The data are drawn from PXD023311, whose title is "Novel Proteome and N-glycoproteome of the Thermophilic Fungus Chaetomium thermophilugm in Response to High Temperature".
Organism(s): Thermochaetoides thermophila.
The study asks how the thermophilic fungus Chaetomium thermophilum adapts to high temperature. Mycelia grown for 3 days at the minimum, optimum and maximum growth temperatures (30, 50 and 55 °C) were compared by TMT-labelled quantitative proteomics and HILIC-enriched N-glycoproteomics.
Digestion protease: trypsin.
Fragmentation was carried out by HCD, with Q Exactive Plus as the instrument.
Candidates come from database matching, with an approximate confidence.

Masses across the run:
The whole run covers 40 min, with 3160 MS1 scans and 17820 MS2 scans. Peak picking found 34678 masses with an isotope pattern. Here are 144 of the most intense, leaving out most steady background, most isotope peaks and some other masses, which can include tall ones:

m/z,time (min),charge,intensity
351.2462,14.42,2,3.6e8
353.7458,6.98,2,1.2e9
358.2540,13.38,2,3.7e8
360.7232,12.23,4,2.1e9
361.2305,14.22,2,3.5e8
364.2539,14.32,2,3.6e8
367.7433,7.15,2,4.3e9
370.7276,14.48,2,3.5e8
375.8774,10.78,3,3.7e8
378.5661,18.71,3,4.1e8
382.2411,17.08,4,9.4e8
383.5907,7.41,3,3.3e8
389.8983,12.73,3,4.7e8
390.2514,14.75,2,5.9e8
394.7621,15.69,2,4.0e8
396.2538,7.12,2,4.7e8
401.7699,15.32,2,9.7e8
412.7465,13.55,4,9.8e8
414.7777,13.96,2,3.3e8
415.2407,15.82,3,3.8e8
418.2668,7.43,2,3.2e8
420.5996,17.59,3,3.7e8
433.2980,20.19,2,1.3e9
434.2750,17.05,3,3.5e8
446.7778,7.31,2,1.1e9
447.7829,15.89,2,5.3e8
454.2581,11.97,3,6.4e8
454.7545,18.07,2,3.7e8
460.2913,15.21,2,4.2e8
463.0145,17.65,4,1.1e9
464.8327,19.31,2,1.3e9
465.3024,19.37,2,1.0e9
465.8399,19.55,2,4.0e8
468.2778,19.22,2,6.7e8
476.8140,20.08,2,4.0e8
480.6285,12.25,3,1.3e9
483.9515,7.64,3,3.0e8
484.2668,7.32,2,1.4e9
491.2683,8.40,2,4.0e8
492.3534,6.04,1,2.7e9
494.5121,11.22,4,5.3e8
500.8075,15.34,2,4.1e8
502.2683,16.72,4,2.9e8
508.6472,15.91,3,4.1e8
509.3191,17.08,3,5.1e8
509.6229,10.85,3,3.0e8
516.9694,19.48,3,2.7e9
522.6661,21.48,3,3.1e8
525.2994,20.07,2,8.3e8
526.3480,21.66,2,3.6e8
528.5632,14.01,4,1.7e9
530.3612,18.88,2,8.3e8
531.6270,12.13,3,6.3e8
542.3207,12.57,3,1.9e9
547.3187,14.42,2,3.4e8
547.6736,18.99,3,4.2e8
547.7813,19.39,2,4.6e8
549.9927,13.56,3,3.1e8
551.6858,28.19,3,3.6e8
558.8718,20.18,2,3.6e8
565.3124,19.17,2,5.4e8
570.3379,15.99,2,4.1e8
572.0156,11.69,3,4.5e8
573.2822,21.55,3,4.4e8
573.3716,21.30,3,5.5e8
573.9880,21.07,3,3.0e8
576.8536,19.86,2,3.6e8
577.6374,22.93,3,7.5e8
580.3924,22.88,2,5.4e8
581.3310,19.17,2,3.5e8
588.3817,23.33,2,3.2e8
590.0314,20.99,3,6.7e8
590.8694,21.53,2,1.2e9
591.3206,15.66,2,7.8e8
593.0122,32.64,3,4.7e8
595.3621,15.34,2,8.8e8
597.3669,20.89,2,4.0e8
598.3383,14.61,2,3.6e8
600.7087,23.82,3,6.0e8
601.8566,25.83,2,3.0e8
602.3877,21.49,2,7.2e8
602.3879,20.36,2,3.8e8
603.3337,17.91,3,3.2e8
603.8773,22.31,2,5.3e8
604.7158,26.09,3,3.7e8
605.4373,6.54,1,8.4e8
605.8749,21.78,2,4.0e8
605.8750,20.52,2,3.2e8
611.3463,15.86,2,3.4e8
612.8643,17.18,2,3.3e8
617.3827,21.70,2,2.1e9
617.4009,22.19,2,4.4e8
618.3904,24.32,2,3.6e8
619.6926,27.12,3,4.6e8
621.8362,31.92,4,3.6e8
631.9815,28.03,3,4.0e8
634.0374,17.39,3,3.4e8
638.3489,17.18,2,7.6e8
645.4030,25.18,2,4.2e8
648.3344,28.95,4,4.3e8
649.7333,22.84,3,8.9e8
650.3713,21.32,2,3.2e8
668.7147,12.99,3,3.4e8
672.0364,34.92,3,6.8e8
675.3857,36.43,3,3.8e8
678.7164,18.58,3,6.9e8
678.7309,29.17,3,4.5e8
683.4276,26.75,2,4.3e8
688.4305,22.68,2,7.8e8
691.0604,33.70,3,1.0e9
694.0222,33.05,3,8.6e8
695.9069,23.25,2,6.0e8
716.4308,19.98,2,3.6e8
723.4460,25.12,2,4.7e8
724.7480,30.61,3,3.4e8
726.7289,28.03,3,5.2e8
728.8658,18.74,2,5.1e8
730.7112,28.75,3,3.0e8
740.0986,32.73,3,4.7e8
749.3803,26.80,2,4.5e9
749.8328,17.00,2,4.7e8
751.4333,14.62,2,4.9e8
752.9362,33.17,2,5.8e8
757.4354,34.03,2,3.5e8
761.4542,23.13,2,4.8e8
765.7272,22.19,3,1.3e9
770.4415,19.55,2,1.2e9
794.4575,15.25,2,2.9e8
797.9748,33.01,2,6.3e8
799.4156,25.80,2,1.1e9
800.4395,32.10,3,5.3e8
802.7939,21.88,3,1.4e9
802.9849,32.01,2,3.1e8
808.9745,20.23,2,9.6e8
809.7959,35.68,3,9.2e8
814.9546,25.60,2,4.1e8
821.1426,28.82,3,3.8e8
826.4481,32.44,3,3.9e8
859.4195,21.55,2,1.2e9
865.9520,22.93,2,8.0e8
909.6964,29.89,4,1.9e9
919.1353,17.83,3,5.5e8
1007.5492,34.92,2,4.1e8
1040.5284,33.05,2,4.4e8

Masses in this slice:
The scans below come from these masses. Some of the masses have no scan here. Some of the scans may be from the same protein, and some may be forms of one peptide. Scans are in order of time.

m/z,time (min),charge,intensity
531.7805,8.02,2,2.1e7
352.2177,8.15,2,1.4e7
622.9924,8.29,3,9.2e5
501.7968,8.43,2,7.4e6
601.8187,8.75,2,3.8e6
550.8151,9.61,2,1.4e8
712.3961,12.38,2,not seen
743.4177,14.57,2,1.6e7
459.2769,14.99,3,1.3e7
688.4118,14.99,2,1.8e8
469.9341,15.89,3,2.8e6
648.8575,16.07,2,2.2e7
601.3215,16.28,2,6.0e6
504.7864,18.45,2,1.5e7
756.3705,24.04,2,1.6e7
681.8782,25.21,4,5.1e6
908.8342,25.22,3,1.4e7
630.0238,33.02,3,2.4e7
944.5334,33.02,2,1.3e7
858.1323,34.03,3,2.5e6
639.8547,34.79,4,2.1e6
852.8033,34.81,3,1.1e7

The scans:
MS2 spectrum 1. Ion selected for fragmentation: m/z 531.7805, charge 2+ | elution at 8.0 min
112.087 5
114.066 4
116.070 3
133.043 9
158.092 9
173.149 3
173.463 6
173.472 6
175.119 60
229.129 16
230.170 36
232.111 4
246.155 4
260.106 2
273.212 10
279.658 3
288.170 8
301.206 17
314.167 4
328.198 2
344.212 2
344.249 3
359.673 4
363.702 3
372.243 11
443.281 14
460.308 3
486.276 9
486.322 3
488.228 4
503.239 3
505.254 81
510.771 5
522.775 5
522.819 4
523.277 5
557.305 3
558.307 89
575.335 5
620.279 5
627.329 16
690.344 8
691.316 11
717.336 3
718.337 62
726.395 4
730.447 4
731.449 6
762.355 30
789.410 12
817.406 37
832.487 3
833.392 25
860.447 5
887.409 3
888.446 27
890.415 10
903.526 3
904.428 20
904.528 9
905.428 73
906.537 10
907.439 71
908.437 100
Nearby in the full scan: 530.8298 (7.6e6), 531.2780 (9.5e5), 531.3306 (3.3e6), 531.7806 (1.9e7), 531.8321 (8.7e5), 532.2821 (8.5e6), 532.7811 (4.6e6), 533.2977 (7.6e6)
Best candidate: (tmt)-AAADC(cam)VAR
Reliability: very strong, 99%
Explained peaks:
mz,ion
112.087,Imm-R-NH3
133.043,Imm-C(cam)
158.092,y(1)-NH3
175.119,y(1)
229.129,y(2)-NH3
230.170,intact tag
232.111,internal C(cam)V-CO
246.155,y(2)
260.106,internal C(cam)V
273.212,a(1)
301.206,b(1)
328.198,y(3)-NH3
344.249,a(2)
372.243,b(2)
443.281,b(3)
488.228,y(4)-NH3
505.254,y(4)
522.775,p-H2O^2
523.277,p-H2O^2+i
558.307,b(4)
620.279,y(5)
690.344,a(5)
691.316,y(6)
718.337,b(5)
762.355,y(7)
789.410,a(6)
817.406,b(6)
860.447,a(7)
888.446,b(7)

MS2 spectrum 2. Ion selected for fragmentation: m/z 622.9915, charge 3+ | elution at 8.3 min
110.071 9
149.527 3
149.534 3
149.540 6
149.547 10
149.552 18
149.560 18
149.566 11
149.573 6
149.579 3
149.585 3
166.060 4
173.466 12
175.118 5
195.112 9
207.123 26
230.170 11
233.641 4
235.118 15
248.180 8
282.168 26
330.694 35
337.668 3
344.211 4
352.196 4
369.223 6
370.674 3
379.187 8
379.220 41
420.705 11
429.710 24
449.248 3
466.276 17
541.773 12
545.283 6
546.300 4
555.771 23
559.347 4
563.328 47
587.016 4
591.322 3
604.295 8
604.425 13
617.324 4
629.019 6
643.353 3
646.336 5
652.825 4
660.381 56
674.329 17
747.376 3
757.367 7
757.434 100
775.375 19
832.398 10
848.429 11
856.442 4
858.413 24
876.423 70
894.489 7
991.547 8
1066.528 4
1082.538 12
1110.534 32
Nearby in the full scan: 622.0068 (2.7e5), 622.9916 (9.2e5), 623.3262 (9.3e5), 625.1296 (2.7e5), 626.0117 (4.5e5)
Best candidate: (tmt)-NSNETTPHPPPPPPR
Reliability: very strong, 99%
Explained peaks:
mz,ion
110.071,Imm-H
175.118,y(1)
195.112,internal PP
207.123,internal PH-CO
230.170,intact tag
233.641,y(4)^2
235.118,internal PH
282.168,y(5)^2
330.694,y(6)^2
344.211,b(1)
352.196,y(3)-NH3
369.223,y(3)
379.220,y(7)^2
449.248,y(4)-NH3
466.276,y(4)
545.283,b(3)
546.300,y(5)-NH3
555.771,b(8)^2
563.328,y(5)
604.295,b(9)^2
643.353,y(6)-NH3
646.336,a(4)
652.825,b(10)^2
660.381,y(6)
674.329,b(4)
747.376,a(5)
757.367,b(5)-H2O
757.434,y(7)
775.375,b(5)
848.429,a(6)
858.413,b(6)-H2O
876.423,b(6)
894.489,y(8)
991.547,y(9)
1082.538,a(8)
1110.534,b(8)

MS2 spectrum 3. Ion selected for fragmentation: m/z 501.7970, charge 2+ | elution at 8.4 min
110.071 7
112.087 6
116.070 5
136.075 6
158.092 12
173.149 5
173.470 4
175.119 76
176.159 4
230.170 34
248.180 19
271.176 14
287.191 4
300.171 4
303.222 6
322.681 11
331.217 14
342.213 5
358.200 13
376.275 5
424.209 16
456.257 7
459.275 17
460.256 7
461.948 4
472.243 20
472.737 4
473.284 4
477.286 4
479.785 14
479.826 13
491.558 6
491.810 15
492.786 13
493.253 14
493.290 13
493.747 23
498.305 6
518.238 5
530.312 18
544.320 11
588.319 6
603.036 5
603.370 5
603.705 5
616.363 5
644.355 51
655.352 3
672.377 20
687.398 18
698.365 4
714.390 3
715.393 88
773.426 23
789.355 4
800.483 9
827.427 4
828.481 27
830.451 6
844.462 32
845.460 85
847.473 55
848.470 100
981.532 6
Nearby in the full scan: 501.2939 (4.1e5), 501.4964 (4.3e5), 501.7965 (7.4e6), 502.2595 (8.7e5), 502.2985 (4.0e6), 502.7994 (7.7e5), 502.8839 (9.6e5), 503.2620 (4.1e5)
Best candidate: (tmt)-TQANALR
Reliability: very strong, 99%
Explained peaks:
mz,ion
112.087,Imm-R-NH3
158.092,y(1)-NH3
175.119,y(1)
230.170,intact tag
271.176,y(2)-NH3
303.222,a(1)
331.217,b(1)
342.213,y(3)-NH3
456.257,y(4)-NH3
459.275,b(2)
473.284,y(4)
530.312,b(3)
544.320,y(5)
616.363,a(4)
644.355,b(4)
655.352,y(6)-NH3
672.377,y(6)
687.398,a(5)
698.365,b(5)-NH3
715.393,b(5)
800.483,a(6)
828.481,b(6)

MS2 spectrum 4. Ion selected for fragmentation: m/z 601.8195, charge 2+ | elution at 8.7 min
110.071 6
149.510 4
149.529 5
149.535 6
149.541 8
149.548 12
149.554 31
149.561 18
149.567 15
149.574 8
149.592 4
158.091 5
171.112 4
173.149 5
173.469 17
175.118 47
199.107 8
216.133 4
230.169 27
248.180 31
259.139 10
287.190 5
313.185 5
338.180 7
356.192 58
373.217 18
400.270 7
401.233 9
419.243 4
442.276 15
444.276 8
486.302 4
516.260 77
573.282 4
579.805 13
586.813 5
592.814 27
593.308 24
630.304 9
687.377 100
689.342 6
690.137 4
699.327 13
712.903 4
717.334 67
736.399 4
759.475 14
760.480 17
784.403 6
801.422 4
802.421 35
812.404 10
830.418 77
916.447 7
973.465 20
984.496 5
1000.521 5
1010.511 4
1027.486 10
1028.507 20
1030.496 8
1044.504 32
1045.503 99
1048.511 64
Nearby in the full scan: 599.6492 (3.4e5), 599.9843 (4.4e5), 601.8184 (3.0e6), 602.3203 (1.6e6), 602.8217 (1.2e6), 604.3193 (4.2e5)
Best candidate: (tmt)-GNDGGSIPTR
Reliability: very strong, 99%
Explained peaks:
mz,ion
158.091,y(1)-NH3
171.112,internal PT-CO
175.118,y(1)
199.107,internal PT
230.169,intact tag
259.139,y(2)-NH3
287.190,b(1)
356.192,y(3)-NH3
373.217,y(3)
401.233,b(2)
486.302,y(4)
516.260,b(3)
573.282,b(4)
592.814,p-H2O^2
593.308,p-NH3^2
630.304,b(5)
687.377,y(7)
689.342,a(6)
699.327,b(6)-H2O
717.334,b(6)
802.421,a(7)
812.404,b(7)-H2O
830.418,b(7)
916.447,y(9)
1010.511,b(9)-H2O

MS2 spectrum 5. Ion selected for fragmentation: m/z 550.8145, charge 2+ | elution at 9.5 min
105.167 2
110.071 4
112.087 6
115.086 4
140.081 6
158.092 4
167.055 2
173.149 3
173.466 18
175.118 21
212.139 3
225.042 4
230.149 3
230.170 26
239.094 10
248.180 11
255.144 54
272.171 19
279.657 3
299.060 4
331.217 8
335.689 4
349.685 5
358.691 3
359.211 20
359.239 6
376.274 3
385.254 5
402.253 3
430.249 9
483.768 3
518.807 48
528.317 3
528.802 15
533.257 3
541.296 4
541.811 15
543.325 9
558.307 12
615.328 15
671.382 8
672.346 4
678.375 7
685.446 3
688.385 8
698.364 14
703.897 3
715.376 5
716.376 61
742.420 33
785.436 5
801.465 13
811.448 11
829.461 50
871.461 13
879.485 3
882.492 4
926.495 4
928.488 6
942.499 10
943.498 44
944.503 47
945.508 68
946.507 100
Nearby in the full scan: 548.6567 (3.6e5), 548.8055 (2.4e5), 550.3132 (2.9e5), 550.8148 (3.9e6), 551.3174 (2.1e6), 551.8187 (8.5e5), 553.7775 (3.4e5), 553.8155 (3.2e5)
Best candidate: (tmt)-EAQGTIPR
Reliability: very strong, 99%
Explained peaks:
mz,ion
112.087,Imm-R-NH3
158.092,y(1)-NH3
175.118,y(1)
230.170,intact tag
255.144,y(2)-NH3
272.171,y(2)
331.217,a(1)
359.211,b(1)
385.254,y(3)
402.253,a(2)
430.249,b(2)
541.811,p-H2O^2
543.325,y(5)
558.307,b(3)
615.328,b(4)
671.382,y(6)
688.385,a(5)
698.364,b(5)-H2O
716.376,b(5)
742.420,y(7)
801.465,a(6)
811.448,b(6)-H2O
829.461,b(6)

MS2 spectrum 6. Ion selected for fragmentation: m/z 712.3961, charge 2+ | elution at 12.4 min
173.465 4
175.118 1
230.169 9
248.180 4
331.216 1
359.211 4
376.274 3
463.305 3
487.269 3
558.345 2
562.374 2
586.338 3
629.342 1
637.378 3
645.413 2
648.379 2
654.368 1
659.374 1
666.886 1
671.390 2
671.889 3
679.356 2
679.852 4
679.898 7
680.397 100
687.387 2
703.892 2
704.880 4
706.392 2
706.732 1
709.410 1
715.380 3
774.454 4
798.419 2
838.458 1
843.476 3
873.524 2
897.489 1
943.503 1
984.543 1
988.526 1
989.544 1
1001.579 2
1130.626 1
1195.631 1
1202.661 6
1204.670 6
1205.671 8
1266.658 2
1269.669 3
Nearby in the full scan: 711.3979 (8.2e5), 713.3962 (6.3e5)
Best candidate: (tmt)-EQVEM(ox)VSK(tmt)
Reliability: strong, 90%
Explained peaks:
mz,ion
230.169,intact tag
331.216,a(1)
359.211,b(1)
376.274,y(1)
463.305,y(2)
487.269,b(2)
558.345,a(3)
562.374,y(3)
586.338,b(3)
645.413,y(4)-CH4SO
680.397,p-CH4SO^2
687.387,a(4)
709.410,y(4)
715.380,b(4)
774.454,y(5)-CH4SO
798.419,b(5)-CH4SO
838.458,y(5)
873.524,y(6)-CH4SO
897.489,b(6)-CH4SO
1001.579,y(7)-CH4SO

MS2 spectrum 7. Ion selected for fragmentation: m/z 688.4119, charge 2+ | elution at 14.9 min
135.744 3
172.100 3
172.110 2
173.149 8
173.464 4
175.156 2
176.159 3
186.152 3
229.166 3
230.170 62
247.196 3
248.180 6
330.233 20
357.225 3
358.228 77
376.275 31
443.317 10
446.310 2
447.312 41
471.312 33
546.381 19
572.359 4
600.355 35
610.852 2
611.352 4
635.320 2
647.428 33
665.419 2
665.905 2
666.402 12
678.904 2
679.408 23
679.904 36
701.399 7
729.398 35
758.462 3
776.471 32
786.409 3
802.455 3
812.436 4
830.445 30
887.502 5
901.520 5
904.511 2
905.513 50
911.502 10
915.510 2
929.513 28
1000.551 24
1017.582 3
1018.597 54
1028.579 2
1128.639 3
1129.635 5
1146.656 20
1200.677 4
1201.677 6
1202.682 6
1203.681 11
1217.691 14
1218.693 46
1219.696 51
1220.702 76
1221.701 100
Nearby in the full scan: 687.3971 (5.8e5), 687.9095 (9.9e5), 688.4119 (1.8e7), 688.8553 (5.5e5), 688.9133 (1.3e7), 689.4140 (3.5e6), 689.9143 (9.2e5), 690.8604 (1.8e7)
Best candidate: (tmt)-QIEETVAK(tmt)
Reliability: very strong, 99%
Explained peaks:
mz,ion
230.170,intact tag
330.233,a(1)
358.228,b(1)
376.275,y(1)
443.317,a(2)
447.312,y(2)
471.312,b(2)
546.381,y(3)
572.359,a(3)
600.355,b(3)
647.428,y(4)
679.408,p-H2O^2
679.904,p-NH3^2
701.399,a(4)
729.398,b(4)
758.462,y(5)-H2O
776.471,y(5)
802.455,a(5)
812.436,b(5)-H2O
830.445,b(5)
887.502,y(6)-H2O
901.520,a(6)
905.513,y(6)
911.502,b(6)-H2O
929.513,b(6)
1000.551,b(7)
1018.597,y(7)

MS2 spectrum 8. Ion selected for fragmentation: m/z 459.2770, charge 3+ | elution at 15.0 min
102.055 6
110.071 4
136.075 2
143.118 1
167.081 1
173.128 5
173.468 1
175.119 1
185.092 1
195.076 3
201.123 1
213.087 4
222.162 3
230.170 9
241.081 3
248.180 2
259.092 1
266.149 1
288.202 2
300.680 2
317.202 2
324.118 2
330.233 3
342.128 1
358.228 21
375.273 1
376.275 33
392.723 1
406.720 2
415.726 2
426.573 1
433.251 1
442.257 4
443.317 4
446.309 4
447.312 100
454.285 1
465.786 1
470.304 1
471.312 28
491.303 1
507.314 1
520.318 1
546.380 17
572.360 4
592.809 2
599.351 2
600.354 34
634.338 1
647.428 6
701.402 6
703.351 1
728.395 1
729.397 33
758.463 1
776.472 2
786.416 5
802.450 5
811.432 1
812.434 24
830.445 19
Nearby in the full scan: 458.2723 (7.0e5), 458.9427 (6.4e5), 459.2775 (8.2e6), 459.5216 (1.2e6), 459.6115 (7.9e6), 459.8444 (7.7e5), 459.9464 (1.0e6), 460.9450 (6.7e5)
Same neutral mass as scan 7, at another charge and at about the same time. Recurring here: scan 7's b(3), b(4), b(5), y(1), y(2), y(3), y(4) and y(5).
Best candidate: (tmt)-QIEETVAK(tmt)
Reliability: very strong, 99%
Explained peaks:
mz,ion
102.055,Imm-E
173.128,internal TV-CO
201.123,internal TV
230.170,intact tag
241.081,internal EE-H2O
259.092,internal EE
330.233,a(1)
358.228,b(1)
376.275,y(1)
443.317,a(2)
447.312,y(2)
454.285,b(2)-NH3
471.312,b(2)
546.380,y(3)
572.360,a(3)
600.354,b(3)
647.428,y(4)
701.402,a(4)
729.397,b(4)
758.463,y(5)-H2O
776.472,y(5)
802.450,a(5)
812.434,b(5)-H2O
830.445,b(5)

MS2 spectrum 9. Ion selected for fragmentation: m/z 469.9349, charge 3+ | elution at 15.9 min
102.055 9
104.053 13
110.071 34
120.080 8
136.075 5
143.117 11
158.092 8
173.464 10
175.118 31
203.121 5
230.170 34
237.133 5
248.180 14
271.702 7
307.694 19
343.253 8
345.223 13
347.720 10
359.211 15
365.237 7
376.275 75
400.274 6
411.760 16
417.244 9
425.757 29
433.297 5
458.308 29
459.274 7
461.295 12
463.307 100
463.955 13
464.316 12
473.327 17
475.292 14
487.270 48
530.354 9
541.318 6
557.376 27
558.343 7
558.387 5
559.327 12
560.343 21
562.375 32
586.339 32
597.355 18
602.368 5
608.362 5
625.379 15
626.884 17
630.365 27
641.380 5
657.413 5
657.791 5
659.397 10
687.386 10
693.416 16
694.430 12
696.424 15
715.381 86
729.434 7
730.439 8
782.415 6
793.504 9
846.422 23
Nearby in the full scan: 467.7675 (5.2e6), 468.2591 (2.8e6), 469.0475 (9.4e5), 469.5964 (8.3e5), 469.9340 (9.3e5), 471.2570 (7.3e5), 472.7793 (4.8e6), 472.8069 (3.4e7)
Compared with scan 6, the neutral mass is about 15.99 Da lighter. The peaks in common include that scan's b(1), b(2), b(3), b(4), y(1), y(2) and y(3). Shifted by that mass: that scan's y(4) to 693.416.
Best candidate: (tmt)-EQVEMVSK(tmt)
Reliability: very strong, 99%
Explained peaks:
mz,ion
102.055,Imm-E
104.053,Imm-M
230.170,intact tag
359.211,b(1)
376.275,y(1)
459.274,a(2)
463.307,y(2)
487.270,b(2)
558.343,a(3)
562.375,y(3)
586.339,b(3)
687.386,a(4)
693.416,y(4)
715.381,b(4)
846.422,b(5)

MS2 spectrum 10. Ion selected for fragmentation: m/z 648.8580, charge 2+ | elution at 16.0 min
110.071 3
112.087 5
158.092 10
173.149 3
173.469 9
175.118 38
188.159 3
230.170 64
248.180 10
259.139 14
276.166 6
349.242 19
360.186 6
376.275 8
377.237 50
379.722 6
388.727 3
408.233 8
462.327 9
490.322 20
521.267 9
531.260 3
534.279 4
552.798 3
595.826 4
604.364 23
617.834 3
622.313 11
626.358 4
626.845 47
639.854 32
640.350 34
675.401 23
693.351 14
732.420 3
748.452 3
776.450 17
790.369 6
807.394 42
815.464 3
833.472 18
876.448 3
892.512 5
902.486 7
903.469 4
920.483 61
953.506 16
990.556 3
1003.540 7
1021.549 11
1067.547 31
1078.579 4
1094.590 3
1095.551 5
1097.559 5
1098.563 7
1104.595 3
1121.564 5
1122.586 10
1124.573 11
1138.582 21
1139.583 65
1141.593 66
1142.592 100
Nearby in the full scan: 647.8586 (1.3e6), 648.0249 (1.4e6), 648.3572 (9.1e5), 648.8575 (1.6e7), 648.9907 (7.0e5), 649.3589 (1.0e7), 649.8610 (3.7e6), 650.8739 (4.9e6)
Best candidate: (tmt)-FINATGSTTR
Reliability: very strong, 99%
Explained peaks:
mz,ion
112.087,Imm-R-NH3
158.092,y(1)-NH3
175.118,y(1)
230.170,intact tag
259.139,y(2)-NH3
276.166,y(2)
349.242,a(1)
360.186,y(3)-NH3
377.237,b(1)
462.327,a(2)
490.322,b(2)
521.267,y(5)
604.364,b(3)
622.313,y(6)
639.854,p-H2O^2
640.350,p-NH3^2
675.401,b(4)
693.351,y(7)
748.452,a(5)
776.450,b(5)
790.369,y(8)-NH3
807.394,y(8)
815.464,b(6)-H2O
833.472,b(6)
902.486,b(7)-H2O
903.469,b(7)-NH3
920.483,y(9)
1003.540,b(8)-H2O
1021.549,b(8)
1104.595,b(9)-H2O

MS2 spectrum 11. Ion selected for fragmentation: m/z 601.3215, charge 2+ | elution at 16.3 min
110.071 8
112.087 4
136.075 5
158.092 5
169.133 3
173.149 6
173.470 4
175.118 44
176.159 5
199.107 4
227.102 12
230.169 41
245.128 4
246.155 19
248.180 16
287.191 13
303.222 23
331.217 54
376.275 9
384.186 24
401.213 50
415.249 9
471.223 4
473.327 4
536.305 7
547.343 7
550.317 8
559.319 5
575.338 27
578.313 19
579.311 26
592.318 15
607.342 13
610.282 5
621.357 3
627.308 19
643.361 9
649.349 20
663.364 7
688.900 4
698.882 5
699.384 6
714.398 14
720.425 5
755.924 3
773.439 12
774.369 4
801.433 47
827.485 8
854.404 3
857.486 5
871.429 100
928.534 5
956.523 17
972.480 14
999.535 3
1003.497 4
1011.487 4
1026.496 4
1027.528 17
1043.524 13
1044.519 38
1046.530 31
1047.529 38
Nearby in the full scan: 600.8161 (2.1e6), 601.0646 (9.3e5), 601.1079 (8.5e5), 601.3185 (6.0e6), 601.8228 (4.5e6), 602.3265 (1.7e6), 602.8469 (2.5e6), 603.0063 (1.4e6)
Best candidate: (tmt)-TPFPEPER
Reliability: moderate, 80%
Explained peaks:
mz,ion
112.087,Imm-R-NH3
158.092,y(1)-NH3
175.118,y(1)
199.107,internal PE-CO
227.102,internal PE
230.169,intact tag
245.128,internal PF
303.222,a(1)
331.217,b(1)
384.186,y(3)-NH3
401.213,y(3)
471.223,internal PFPE
547.343,a(3)
575.338,b(3)
592.318,p-H2O^2
610.282,y(5)-NH3
627.308,y(5)
773.439,a(5)
774.369,y(6)
801.433,b(5)
854.404,y(7)-NH3
871.429,y(7)
999.535,a(7)
1027.528,b(7)
Likely interfering peptide: (tmt)-GINEALEAR (2+), giving y(2) 246.155, y(5) 559.319, b(4) 643.361, b(5) 714.398, b(6) 827.485, b(7) 956.523

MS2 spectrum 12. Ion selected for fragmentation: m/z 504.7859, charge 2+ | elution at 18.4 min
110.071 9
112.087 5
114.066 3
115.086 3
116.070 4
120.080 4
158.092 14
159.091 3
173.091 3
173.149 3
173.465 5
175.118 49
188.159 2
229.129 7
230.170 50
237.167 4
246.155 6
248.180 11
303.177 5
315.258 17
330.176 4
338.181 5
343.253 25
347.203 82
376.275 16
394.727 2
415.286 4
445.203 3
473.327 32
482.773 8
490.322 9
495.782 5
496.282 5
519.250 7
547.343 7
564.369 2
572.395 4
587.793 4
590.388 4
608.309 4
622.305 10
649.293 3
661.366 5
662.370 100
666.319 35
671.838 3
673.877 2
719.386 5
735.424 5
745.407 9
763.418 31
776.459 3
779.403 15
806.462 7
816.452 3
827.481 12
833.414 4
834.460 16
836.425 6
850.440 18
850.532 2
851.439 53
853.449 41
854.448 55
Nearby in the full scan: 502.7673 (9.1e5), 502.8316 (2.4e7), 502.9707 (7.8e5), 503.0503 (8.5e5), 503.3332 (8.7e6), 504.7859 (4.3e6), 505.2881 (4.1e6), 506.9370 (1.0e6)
Best candidate: (tmt)-IFGDTAR
Reliability: very strong, 99%
Explained peaks:
mz,ion
112.087,Imm-R-NH3
120.080,Imm-F
158.092,y(1)-NH3
173.091,internal TA
175.118,y(1)
229.129,y(2)-NH3
230.170,intact tag
246.155,y(2)
315.258,a(1)
330.176,y(3)-NH3
343.253,b(1)
347.203,y(3)
445.203,y(4)-NH3
490.322,b(2)
495.782,p-H2O^2
496.282,p-H2O^2+i
519.250,y(5)
547.343,b(3)
649.293,y(6)-NH3
662.370,b(4)
666.319,y(6)
735.424,a(5)
745.407,b(5)-H2O
763.418,b(5)
806.462,a(6)
834.460,b(6)

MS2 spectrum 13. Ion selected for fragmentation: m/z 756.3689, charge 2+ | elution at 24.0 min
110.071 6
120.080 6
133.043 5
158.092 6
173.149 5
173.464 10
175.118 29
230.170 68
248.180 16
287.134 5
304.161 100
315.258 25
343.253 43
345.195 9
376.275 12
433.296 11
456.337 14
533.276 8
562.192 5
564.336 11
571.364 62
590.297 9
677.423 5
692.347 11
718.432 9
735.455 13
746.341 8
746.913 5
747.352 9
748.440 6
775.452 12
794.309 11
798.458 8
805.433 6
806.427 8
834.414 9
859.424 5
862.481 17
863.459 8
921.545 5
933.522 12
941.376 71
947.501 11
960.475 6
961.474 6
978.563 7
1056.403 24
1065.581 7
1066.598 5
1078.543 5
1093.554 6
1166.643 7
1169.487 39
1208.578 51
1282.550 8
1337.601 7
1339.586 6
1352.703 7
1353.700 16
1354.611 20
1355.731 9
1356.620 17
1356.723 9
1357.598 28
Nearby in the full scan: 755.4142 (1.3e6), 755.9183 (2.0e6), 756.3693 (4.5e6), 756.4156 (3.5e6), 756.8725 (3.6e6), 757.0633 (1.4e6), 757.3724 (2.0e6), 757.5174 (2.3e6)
Best candidate: (tmt)-IIDFGSAC(cam)DER
Reliability: very strong, 99%
Explained peaks:
mz,ion
120.080,Imm-F
133.043,Imm-C(cam)
158.092,y(1)-NH3
175.118,y(1)
230.170,intact tag
287.134,y(2)-NH3
304.161,y(2)
315.258,a(1)
343.253,b(1)
456.337,b(2)
562.192,y(4)-NH3
571.364,b(3)
718.432,b(4)
775.452,b(5)
794.309,y(7)
862.481,b(6)
933.522,b(7)
941.376,y(8)
1056.403,y(9)
1093.554,b(8)
1169.487,y(10)
1208.578,b(9)
Likely interfering peptide: (tmt)-DTSGPFLMGK(tmt) (2+), giving y(1) 376.275, y(2) 433.296, b(3) 533.276, y(3) 564.336, b(4) 590.297, y(4) 677.423, b(6) 834.414, y(6) 921.545, b(7) 947.501, y(7) 978.563, b(8) 1078.543, y(9) 1166.643

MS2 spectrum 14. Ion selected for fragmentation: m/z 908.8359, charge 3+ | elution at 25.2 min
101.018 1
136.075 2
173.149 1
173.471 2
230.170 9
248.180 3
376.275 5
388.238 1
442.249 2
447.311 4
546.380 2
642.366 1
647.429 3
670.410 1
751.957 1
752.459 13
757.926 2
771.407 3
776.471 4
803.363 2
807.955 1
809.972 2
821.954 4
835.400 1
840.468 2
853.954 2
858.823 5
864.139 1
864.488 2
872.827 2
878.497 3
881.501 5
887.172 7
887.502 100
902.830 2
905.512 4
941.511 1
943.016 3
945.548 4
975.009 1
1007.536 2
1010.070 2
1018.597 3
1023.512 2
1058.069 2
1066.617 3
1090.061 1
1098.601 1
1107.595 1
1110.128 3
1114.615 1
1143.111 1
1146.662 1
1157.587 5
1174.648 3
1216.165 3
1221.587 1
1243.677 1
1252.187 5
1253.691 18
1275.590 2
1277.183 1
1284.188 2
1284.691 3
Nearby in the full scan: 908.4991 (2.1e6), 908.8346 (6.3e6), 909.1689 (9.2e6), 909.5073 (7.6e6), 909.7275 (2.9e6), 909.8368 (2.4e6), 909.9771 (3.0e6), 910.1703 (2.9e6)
Against scan 7, this peptide measures about 1348.68 Da heavier. Shared peaks include scan 7's y(1), y(2), y(3), y(4), y(5), y(6) and y(7).
Best candidate: (tmt)-M(ox)ESLEGLTDK(tmt)QIEETVAK(tmt)
Reliability: very strong, 99%
Explained peaks:
mz,ion
230.170,intact tag
376.275,y(1)
442.249,b(2)-CH4SO
447.311,y(2)
546.380,y(3)
642.366,b(4)-CH4SO
647.429,y(4)
752.459,y(9)^2
771.407,b(5)-CH4SO
776.471,y(5)
809.972,y(10)^2
835.400,b(5)
853.954,b(11)^2
887.502,y(6)-H2O
902.830,p-H2O^3
905.512,y(6)
941.511,b(7)-CH4SO
945.548,y(13)^2
975.009,b(13)^2
1010.070,y(14)^2
1018.597,y(7)
1066.617,y(15)^2
1090.061,b(15)^2
1110.128,y(16)^2
1146.662,y(8)
1157.587,b(9)-CH4SO
1174.648,y(17)^2
1221.587,b(9)

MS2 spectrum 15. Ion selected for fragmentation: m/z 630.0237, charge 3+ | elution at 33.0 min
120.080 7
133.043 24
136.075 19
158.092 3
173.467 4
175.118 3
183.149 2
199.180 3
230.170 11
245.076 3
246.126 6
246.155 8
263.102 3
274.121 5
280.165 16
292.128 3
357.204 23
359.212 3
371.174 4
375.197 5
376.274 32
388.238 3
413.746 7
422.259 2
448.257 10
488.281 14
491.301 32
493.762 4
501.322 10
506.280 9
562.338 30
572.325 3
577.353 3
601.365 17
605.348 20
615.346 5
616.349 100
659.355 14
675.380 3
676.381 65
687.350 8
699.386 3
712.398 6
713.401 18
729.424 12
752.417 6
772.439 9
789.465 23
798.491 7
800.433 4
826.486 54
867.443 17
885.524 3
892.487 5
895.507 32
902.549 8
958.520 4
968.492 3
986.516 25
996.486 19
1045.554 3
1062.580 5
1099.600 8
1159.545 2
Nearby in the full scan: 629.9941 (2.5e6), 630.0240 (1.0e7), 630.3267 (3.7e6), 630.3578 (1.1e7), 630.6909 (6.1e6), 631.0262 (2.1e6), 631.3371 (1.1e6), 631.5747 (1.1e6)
Best candidate: (tmt)-SALDPLC(cam)LLNADK(tmt)
Reliability: very strong, 99%
Explained peaks:
mz,ion
133.043,Imm-C(cam)
230.170,intact tag
246.126,internal LC(cam)-CO
246.155,y(2)^2
274.121,internal LC(cam)
371.174,internal PLC(cam)
376.274,y(1)
388.238,b(2)
491.301,y(2)
501.322,b(3)
562.338,y(3)
616.349,b(4)
659.355,y(4)-NH3
676.381,y(4)
713.401,b(5)
772.439,y(5)-NH3
789.465,y(5)
798.491,a(6)
826.486,b(6)
885.524,y(6)-NH3
902.549,y(6)
958.520,a(7)
986.516,b(7)
1045.554,y(7)-NH3
1062.580,y(7)
1099.600,b(8)
Likely interfering peptide: (tmt)-EFVFDEYQILEAR (3+), giving y(1) 175.118, y(3) 375.197, y(4) 488.281, b(2) 506.280, y(5) 601.365, b(3) 605.348, y(6) 729.424, b(4) 752.417, b(5) 867.443, y(7) 892.487, b(6) 996.486, b(7) 1159.545

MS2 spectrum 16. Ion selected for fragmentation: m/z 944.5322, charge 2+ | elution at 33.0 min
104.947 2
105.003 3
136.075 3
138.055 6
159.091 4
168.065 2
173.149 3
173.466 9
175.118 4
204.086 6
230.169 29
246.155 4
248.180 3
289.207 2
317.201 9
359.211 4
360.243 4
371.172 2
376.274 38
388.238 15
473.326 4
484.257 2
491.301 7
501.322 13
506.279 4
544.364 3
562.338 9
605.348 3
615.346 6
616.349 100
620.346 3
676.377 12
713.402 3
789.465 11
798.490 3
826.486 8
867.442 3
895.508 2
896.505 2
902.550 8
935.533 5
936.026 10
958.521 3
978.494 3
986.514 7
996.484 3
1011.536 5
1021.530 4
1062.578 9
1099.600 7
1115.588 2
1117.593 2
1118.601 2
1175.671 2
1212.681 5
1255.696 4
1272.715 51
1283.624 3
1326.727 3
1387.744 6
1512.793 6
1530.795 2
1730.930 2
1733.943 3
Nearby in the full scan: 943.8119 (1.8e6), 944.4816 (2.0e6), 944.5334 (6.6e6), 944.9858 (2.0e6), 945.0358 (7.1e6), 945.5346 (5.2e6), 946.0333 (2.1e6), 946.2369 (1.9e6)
The same neutral mass as scan 15, at another charge and at about the same time. Shared peaks include scan 15's b(8), y(1), y(2), y(3), y(4), y(5), y(6) and y(7).
Best candidate: (tmt)-SALDPLC(cam)LLNADK(tmt)
Reliability: very strong, 99%
Explained peaks:
mz,ion
230.169,intact tag
289.207,a(1)
317.201,b(1)
360.243,a(2)
371.172,internal PLC(cam)
376.274,y(1)
388.238,b(2)
473.326,a(3)
484.257,internal PLC(cam)L
491.301,y(2)
501.322,b(3)
562.338,y(3)
616.349,b(4)
676.377,y(4)
713.402,b(5)
789.465,y(5)
798.490,a(6)
826.486,b(6)
902.550,y(6)
935.533,p-H2O^2
936.026,p-NH3^2
958.521,a(7)
986.514,b(7)
1062.578,y(7)
1099.600,b(8)
1175.671,y(8)
1212.681,b(9)
1255.696,y(9)-NH3
1272.715,y(9)
1326.727,b(10)
1387.744,y(10)
1512.793,b(12)
Likely interfering peptide: (tmt)-EFVFDEYQILEAR (2+), giving y(1) 175.118, y(2) 246.155, b(2) 506.279, b(3) 605.348, b(5) 867.442, b(6) 996.484, y(8) 1021.530, y(10) 1283.624

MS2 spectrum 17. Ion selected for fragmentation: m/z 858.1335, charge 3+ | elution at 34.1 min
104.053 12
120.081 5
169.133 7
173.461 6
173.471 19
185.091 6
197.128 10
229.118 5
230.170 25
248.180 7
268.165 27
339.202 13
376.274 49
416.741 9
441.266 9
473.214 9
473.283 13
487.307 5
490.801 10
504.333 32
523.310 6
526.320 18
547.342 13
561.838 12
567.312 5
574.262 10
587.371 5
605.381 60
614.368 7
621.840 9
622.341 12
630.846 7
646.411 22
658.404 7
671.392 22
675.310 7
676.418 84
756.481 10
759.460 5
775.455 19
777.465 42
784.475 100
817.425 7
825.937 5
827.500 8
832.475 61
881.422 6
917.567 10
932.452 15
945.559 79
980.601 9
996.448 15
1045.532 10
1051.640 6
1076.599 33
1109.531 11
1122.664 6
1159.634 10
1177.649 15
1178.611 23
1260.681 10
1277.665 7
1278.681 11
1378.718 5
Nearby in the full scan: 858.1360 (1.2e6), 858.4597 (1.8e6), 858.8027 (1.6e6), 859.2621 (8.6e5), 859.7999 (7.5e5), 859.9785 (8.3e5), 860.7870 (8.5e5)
Best candidate: (tmt)-VVADGIPVAAVELLDDDQM(ox)K(tmt)
Reliability: very strong, 99%
Explained peaks:
mz,ion
104.053,Imm-M
230.170,intact tag
268.165,internal GIP
339.202,internal PVAA
376.274,y(1)
523.310,y(2)
567.312,internal PVAAVE
587.371,y(3)-CH4SO
614.368,b(4)
671.392,b(5)
756.481,a(6)
784.475,b(6)
817.425,y(5)-CH4SO
881.422,y(5)
932.452,y(6)-CH4SO
980.601,b(8)
996.448,y(6)
1045.532,y(7)-CH4SO
1051.640,b(9)
1109.531,y(7)
1122.664,b(10)

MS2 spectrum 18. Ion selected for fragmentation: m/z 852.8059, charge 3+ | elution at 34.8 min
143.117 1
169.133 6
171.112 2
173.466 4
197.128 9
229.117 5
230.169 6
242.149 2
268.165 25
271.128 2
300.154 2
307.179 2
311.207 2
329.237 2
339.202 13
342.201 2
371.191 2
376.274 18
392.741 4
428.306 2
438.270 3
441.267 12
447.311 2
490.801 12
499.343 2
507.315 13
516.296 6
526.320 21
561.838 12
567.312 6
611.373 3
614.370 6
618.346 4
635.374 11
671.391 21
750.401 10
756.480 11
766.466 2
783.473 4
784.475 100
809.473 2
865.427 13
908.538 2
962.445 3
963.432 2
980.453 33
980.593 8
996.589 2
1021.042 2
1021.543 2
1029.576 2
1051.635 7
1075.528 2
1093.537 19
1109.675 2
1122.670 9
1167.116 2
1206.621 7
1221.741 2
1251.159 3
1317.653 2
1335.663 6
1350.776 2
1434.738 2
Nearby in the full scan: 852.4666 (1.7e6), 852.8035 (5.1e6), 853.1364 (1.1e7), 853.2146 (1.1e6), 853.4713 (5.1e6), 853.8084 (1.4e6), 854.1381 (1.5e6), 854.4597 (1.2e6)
Relative to scan 17, this peptide measures about 15.98 Da lighter. Recurring here: scan 17's b(4), b(5), b(6), b(8), b(9), b(10) and y(1). Shifted by that mass: scan 17's y(2) to 507.315, y(5) to 865.427, y(6) to 980.453, y(7) to 1093.537.
Best candidate: (tmt)-VVADGIPVAAVELLDDDQMK(tmt)
Reliability: very strong, 99%
Explained peaks:
mz,ion
143.117,internal VA-CO
169.133,internal PV-CO
171.112,internal VA
197.128,internal PV
229.117,internal VE
230.169,intact tag
242.149,internal VAA
268.165,internal GIP
300.154,internal AVE
329.237,b(1)
339.202,internal PVAA
342.201,internal VEL
371.191,internal AAVE
376.274,y(1)
428.306,b(2)
438.270,internal PVAAV
499.343,b(3)
507.315,y(2)
567.312,internal PVAAVE
614.370,b(4)
618.346,y(3)-NH3
635.374,y(3)
671.391,b(5)
750.401,y(4)
756.480,a(6)
766.466,b(6)-H2O
784.475,b(6)
865.427,y(5)
962.445,y(6)-H2O
963.432,y(6)-NH3
980.453,y(6)
980.593,b(8)
1051.635,b(9)
1075.528,y(7)-H2O
1093.537,y(7)
1122.670,b(10)
1206.621,y(8)
1221.741,b(11)
1317.653,y(9)-H2O
1335.663,y(9)
1350.776,b(12)
1434.738,y(10)

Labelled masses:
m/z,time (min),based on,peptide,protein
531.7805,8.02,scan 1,(tmt)-AAADC(cam)VAR,D-lactate dehydrogenase (cytochrome) (G0SHU4)
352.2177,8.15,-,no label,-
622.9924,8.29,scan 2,(tmt)-NSNETTPHPPPPPPR,D-lactate dehydrogenase (cytochrome) (G0SHU4)
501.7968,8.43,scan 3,(tmt)-TQANALR,Serine-threonine protein kinase-like protein (G0SFP5)
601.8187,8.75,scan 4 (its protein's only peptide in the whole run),(tmt)-GNDGGSIPTR,Uncharacterized protein (G0S9M1) (rests on one peptide)
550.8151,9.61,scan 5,(tmt)-EAQGTIPR,NADH dehydrogenase-like protein (G0S1P3)
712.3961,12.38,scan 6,(tmt)-EQVEM(ox)VSK(tmt),D-lactate dehydrogenase (cytochrome) (G0SHU4)
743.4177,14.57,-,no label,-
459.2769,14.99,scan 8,(tmt)-QIEETVAK(tmt),NADH dehydrogenase-like protein (G0S1P3)
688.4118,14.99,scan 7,(tmt)-QIEETVAK(tmt),NADH dehydrogenase-like protein (G0S1P3)
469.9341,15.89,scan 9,(tmt)-EQVEMVSK(tmt),D-lactate dehydrogenase (cytochrome) (G0SHU4)
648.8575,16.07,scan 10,(tmt)-FINATGSTTR,D-lactate dehydrogenase (cytochrome) (G0SHU4)
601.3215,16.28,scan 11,(tmt)-TPFPEPER (uncertain),"DNL-type domain-containing protein (G0SHP5), if the peptide is right"
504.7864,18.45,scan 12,(tmt)-IFGDTAR,DNL-type domain-containing protein (G0SHP5)
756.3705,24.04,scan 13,(tmt)-IIDFGSAC(cam)DER,Serine-threonine protein kinase-like protein (G0SFP5)
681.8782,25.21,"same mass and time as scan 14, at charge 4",(tmt)-M(ox)ESLEGLTDK(tmt)QIEETVAK(tmt),NADH dehydrogenase-like protein (G0S1P3)
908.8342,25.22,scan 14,(tmt)-M(ox)ESLEGLTDK(tmt)QIEETVAK(tmt),NADH dehydrogenase-like protein (G0S1P3)
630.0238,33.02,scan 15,(tmt)-SALDPLC(cam)LLNADK(tmt),D-lactate dehydrogenase (cytochrome) (G0SHU4)
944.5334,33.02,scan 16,(tmt)-SALDPLC(cam)LLNADK(tmt),D-lactate dehydrogenase (cytochrome) (G0SHU4)
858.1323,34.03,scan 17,(tmt)-VVADGIPVAAVELLDDDQM(ox)K(tmt),D-lactate dehydrogenase (cytochrome) (G0SHU4)
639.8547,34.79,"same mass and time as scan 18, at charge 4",(tmt)-VVADGIPVAAVELLDDDQMK(tmt),D-lactate dehydrogenase (cytochrome) (G0SHU4)
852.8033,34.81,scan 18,(tmt)-VVADGIPVAAVELLDDDQMK(tmt),D-lactate dehydrogenase (cytochrome) (G0SHU4)

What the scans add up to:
- Scans 1, 2, 6, 9, 10, 15, 16, 17 and 18: 6 peptides of D-lactate dehydrogenase (cytochrome) (CTHT_0073400, G0SHU4, Chaetomium thermophilum). These scans cover residues 39-53, 372-409, 430-437 and 584-596 of its 611 residues.
- Scans 3 and 13: 2 peptides of Serine-threonine protein kinase-like protein (CTHT_0071600, G0SFP5, Chaetomium thermophilum). These scans cover residues 575-585 and 982-988 of its 1016 residues.
- Scans 5, 7, 8 and 14: 3 peptides of NADH dehydrogenase-like protein (CTHT_0014320, G0S1P3, Chaetomium thermophilum). These scans cover residues 52-59 and 72-89 of its 96 residues.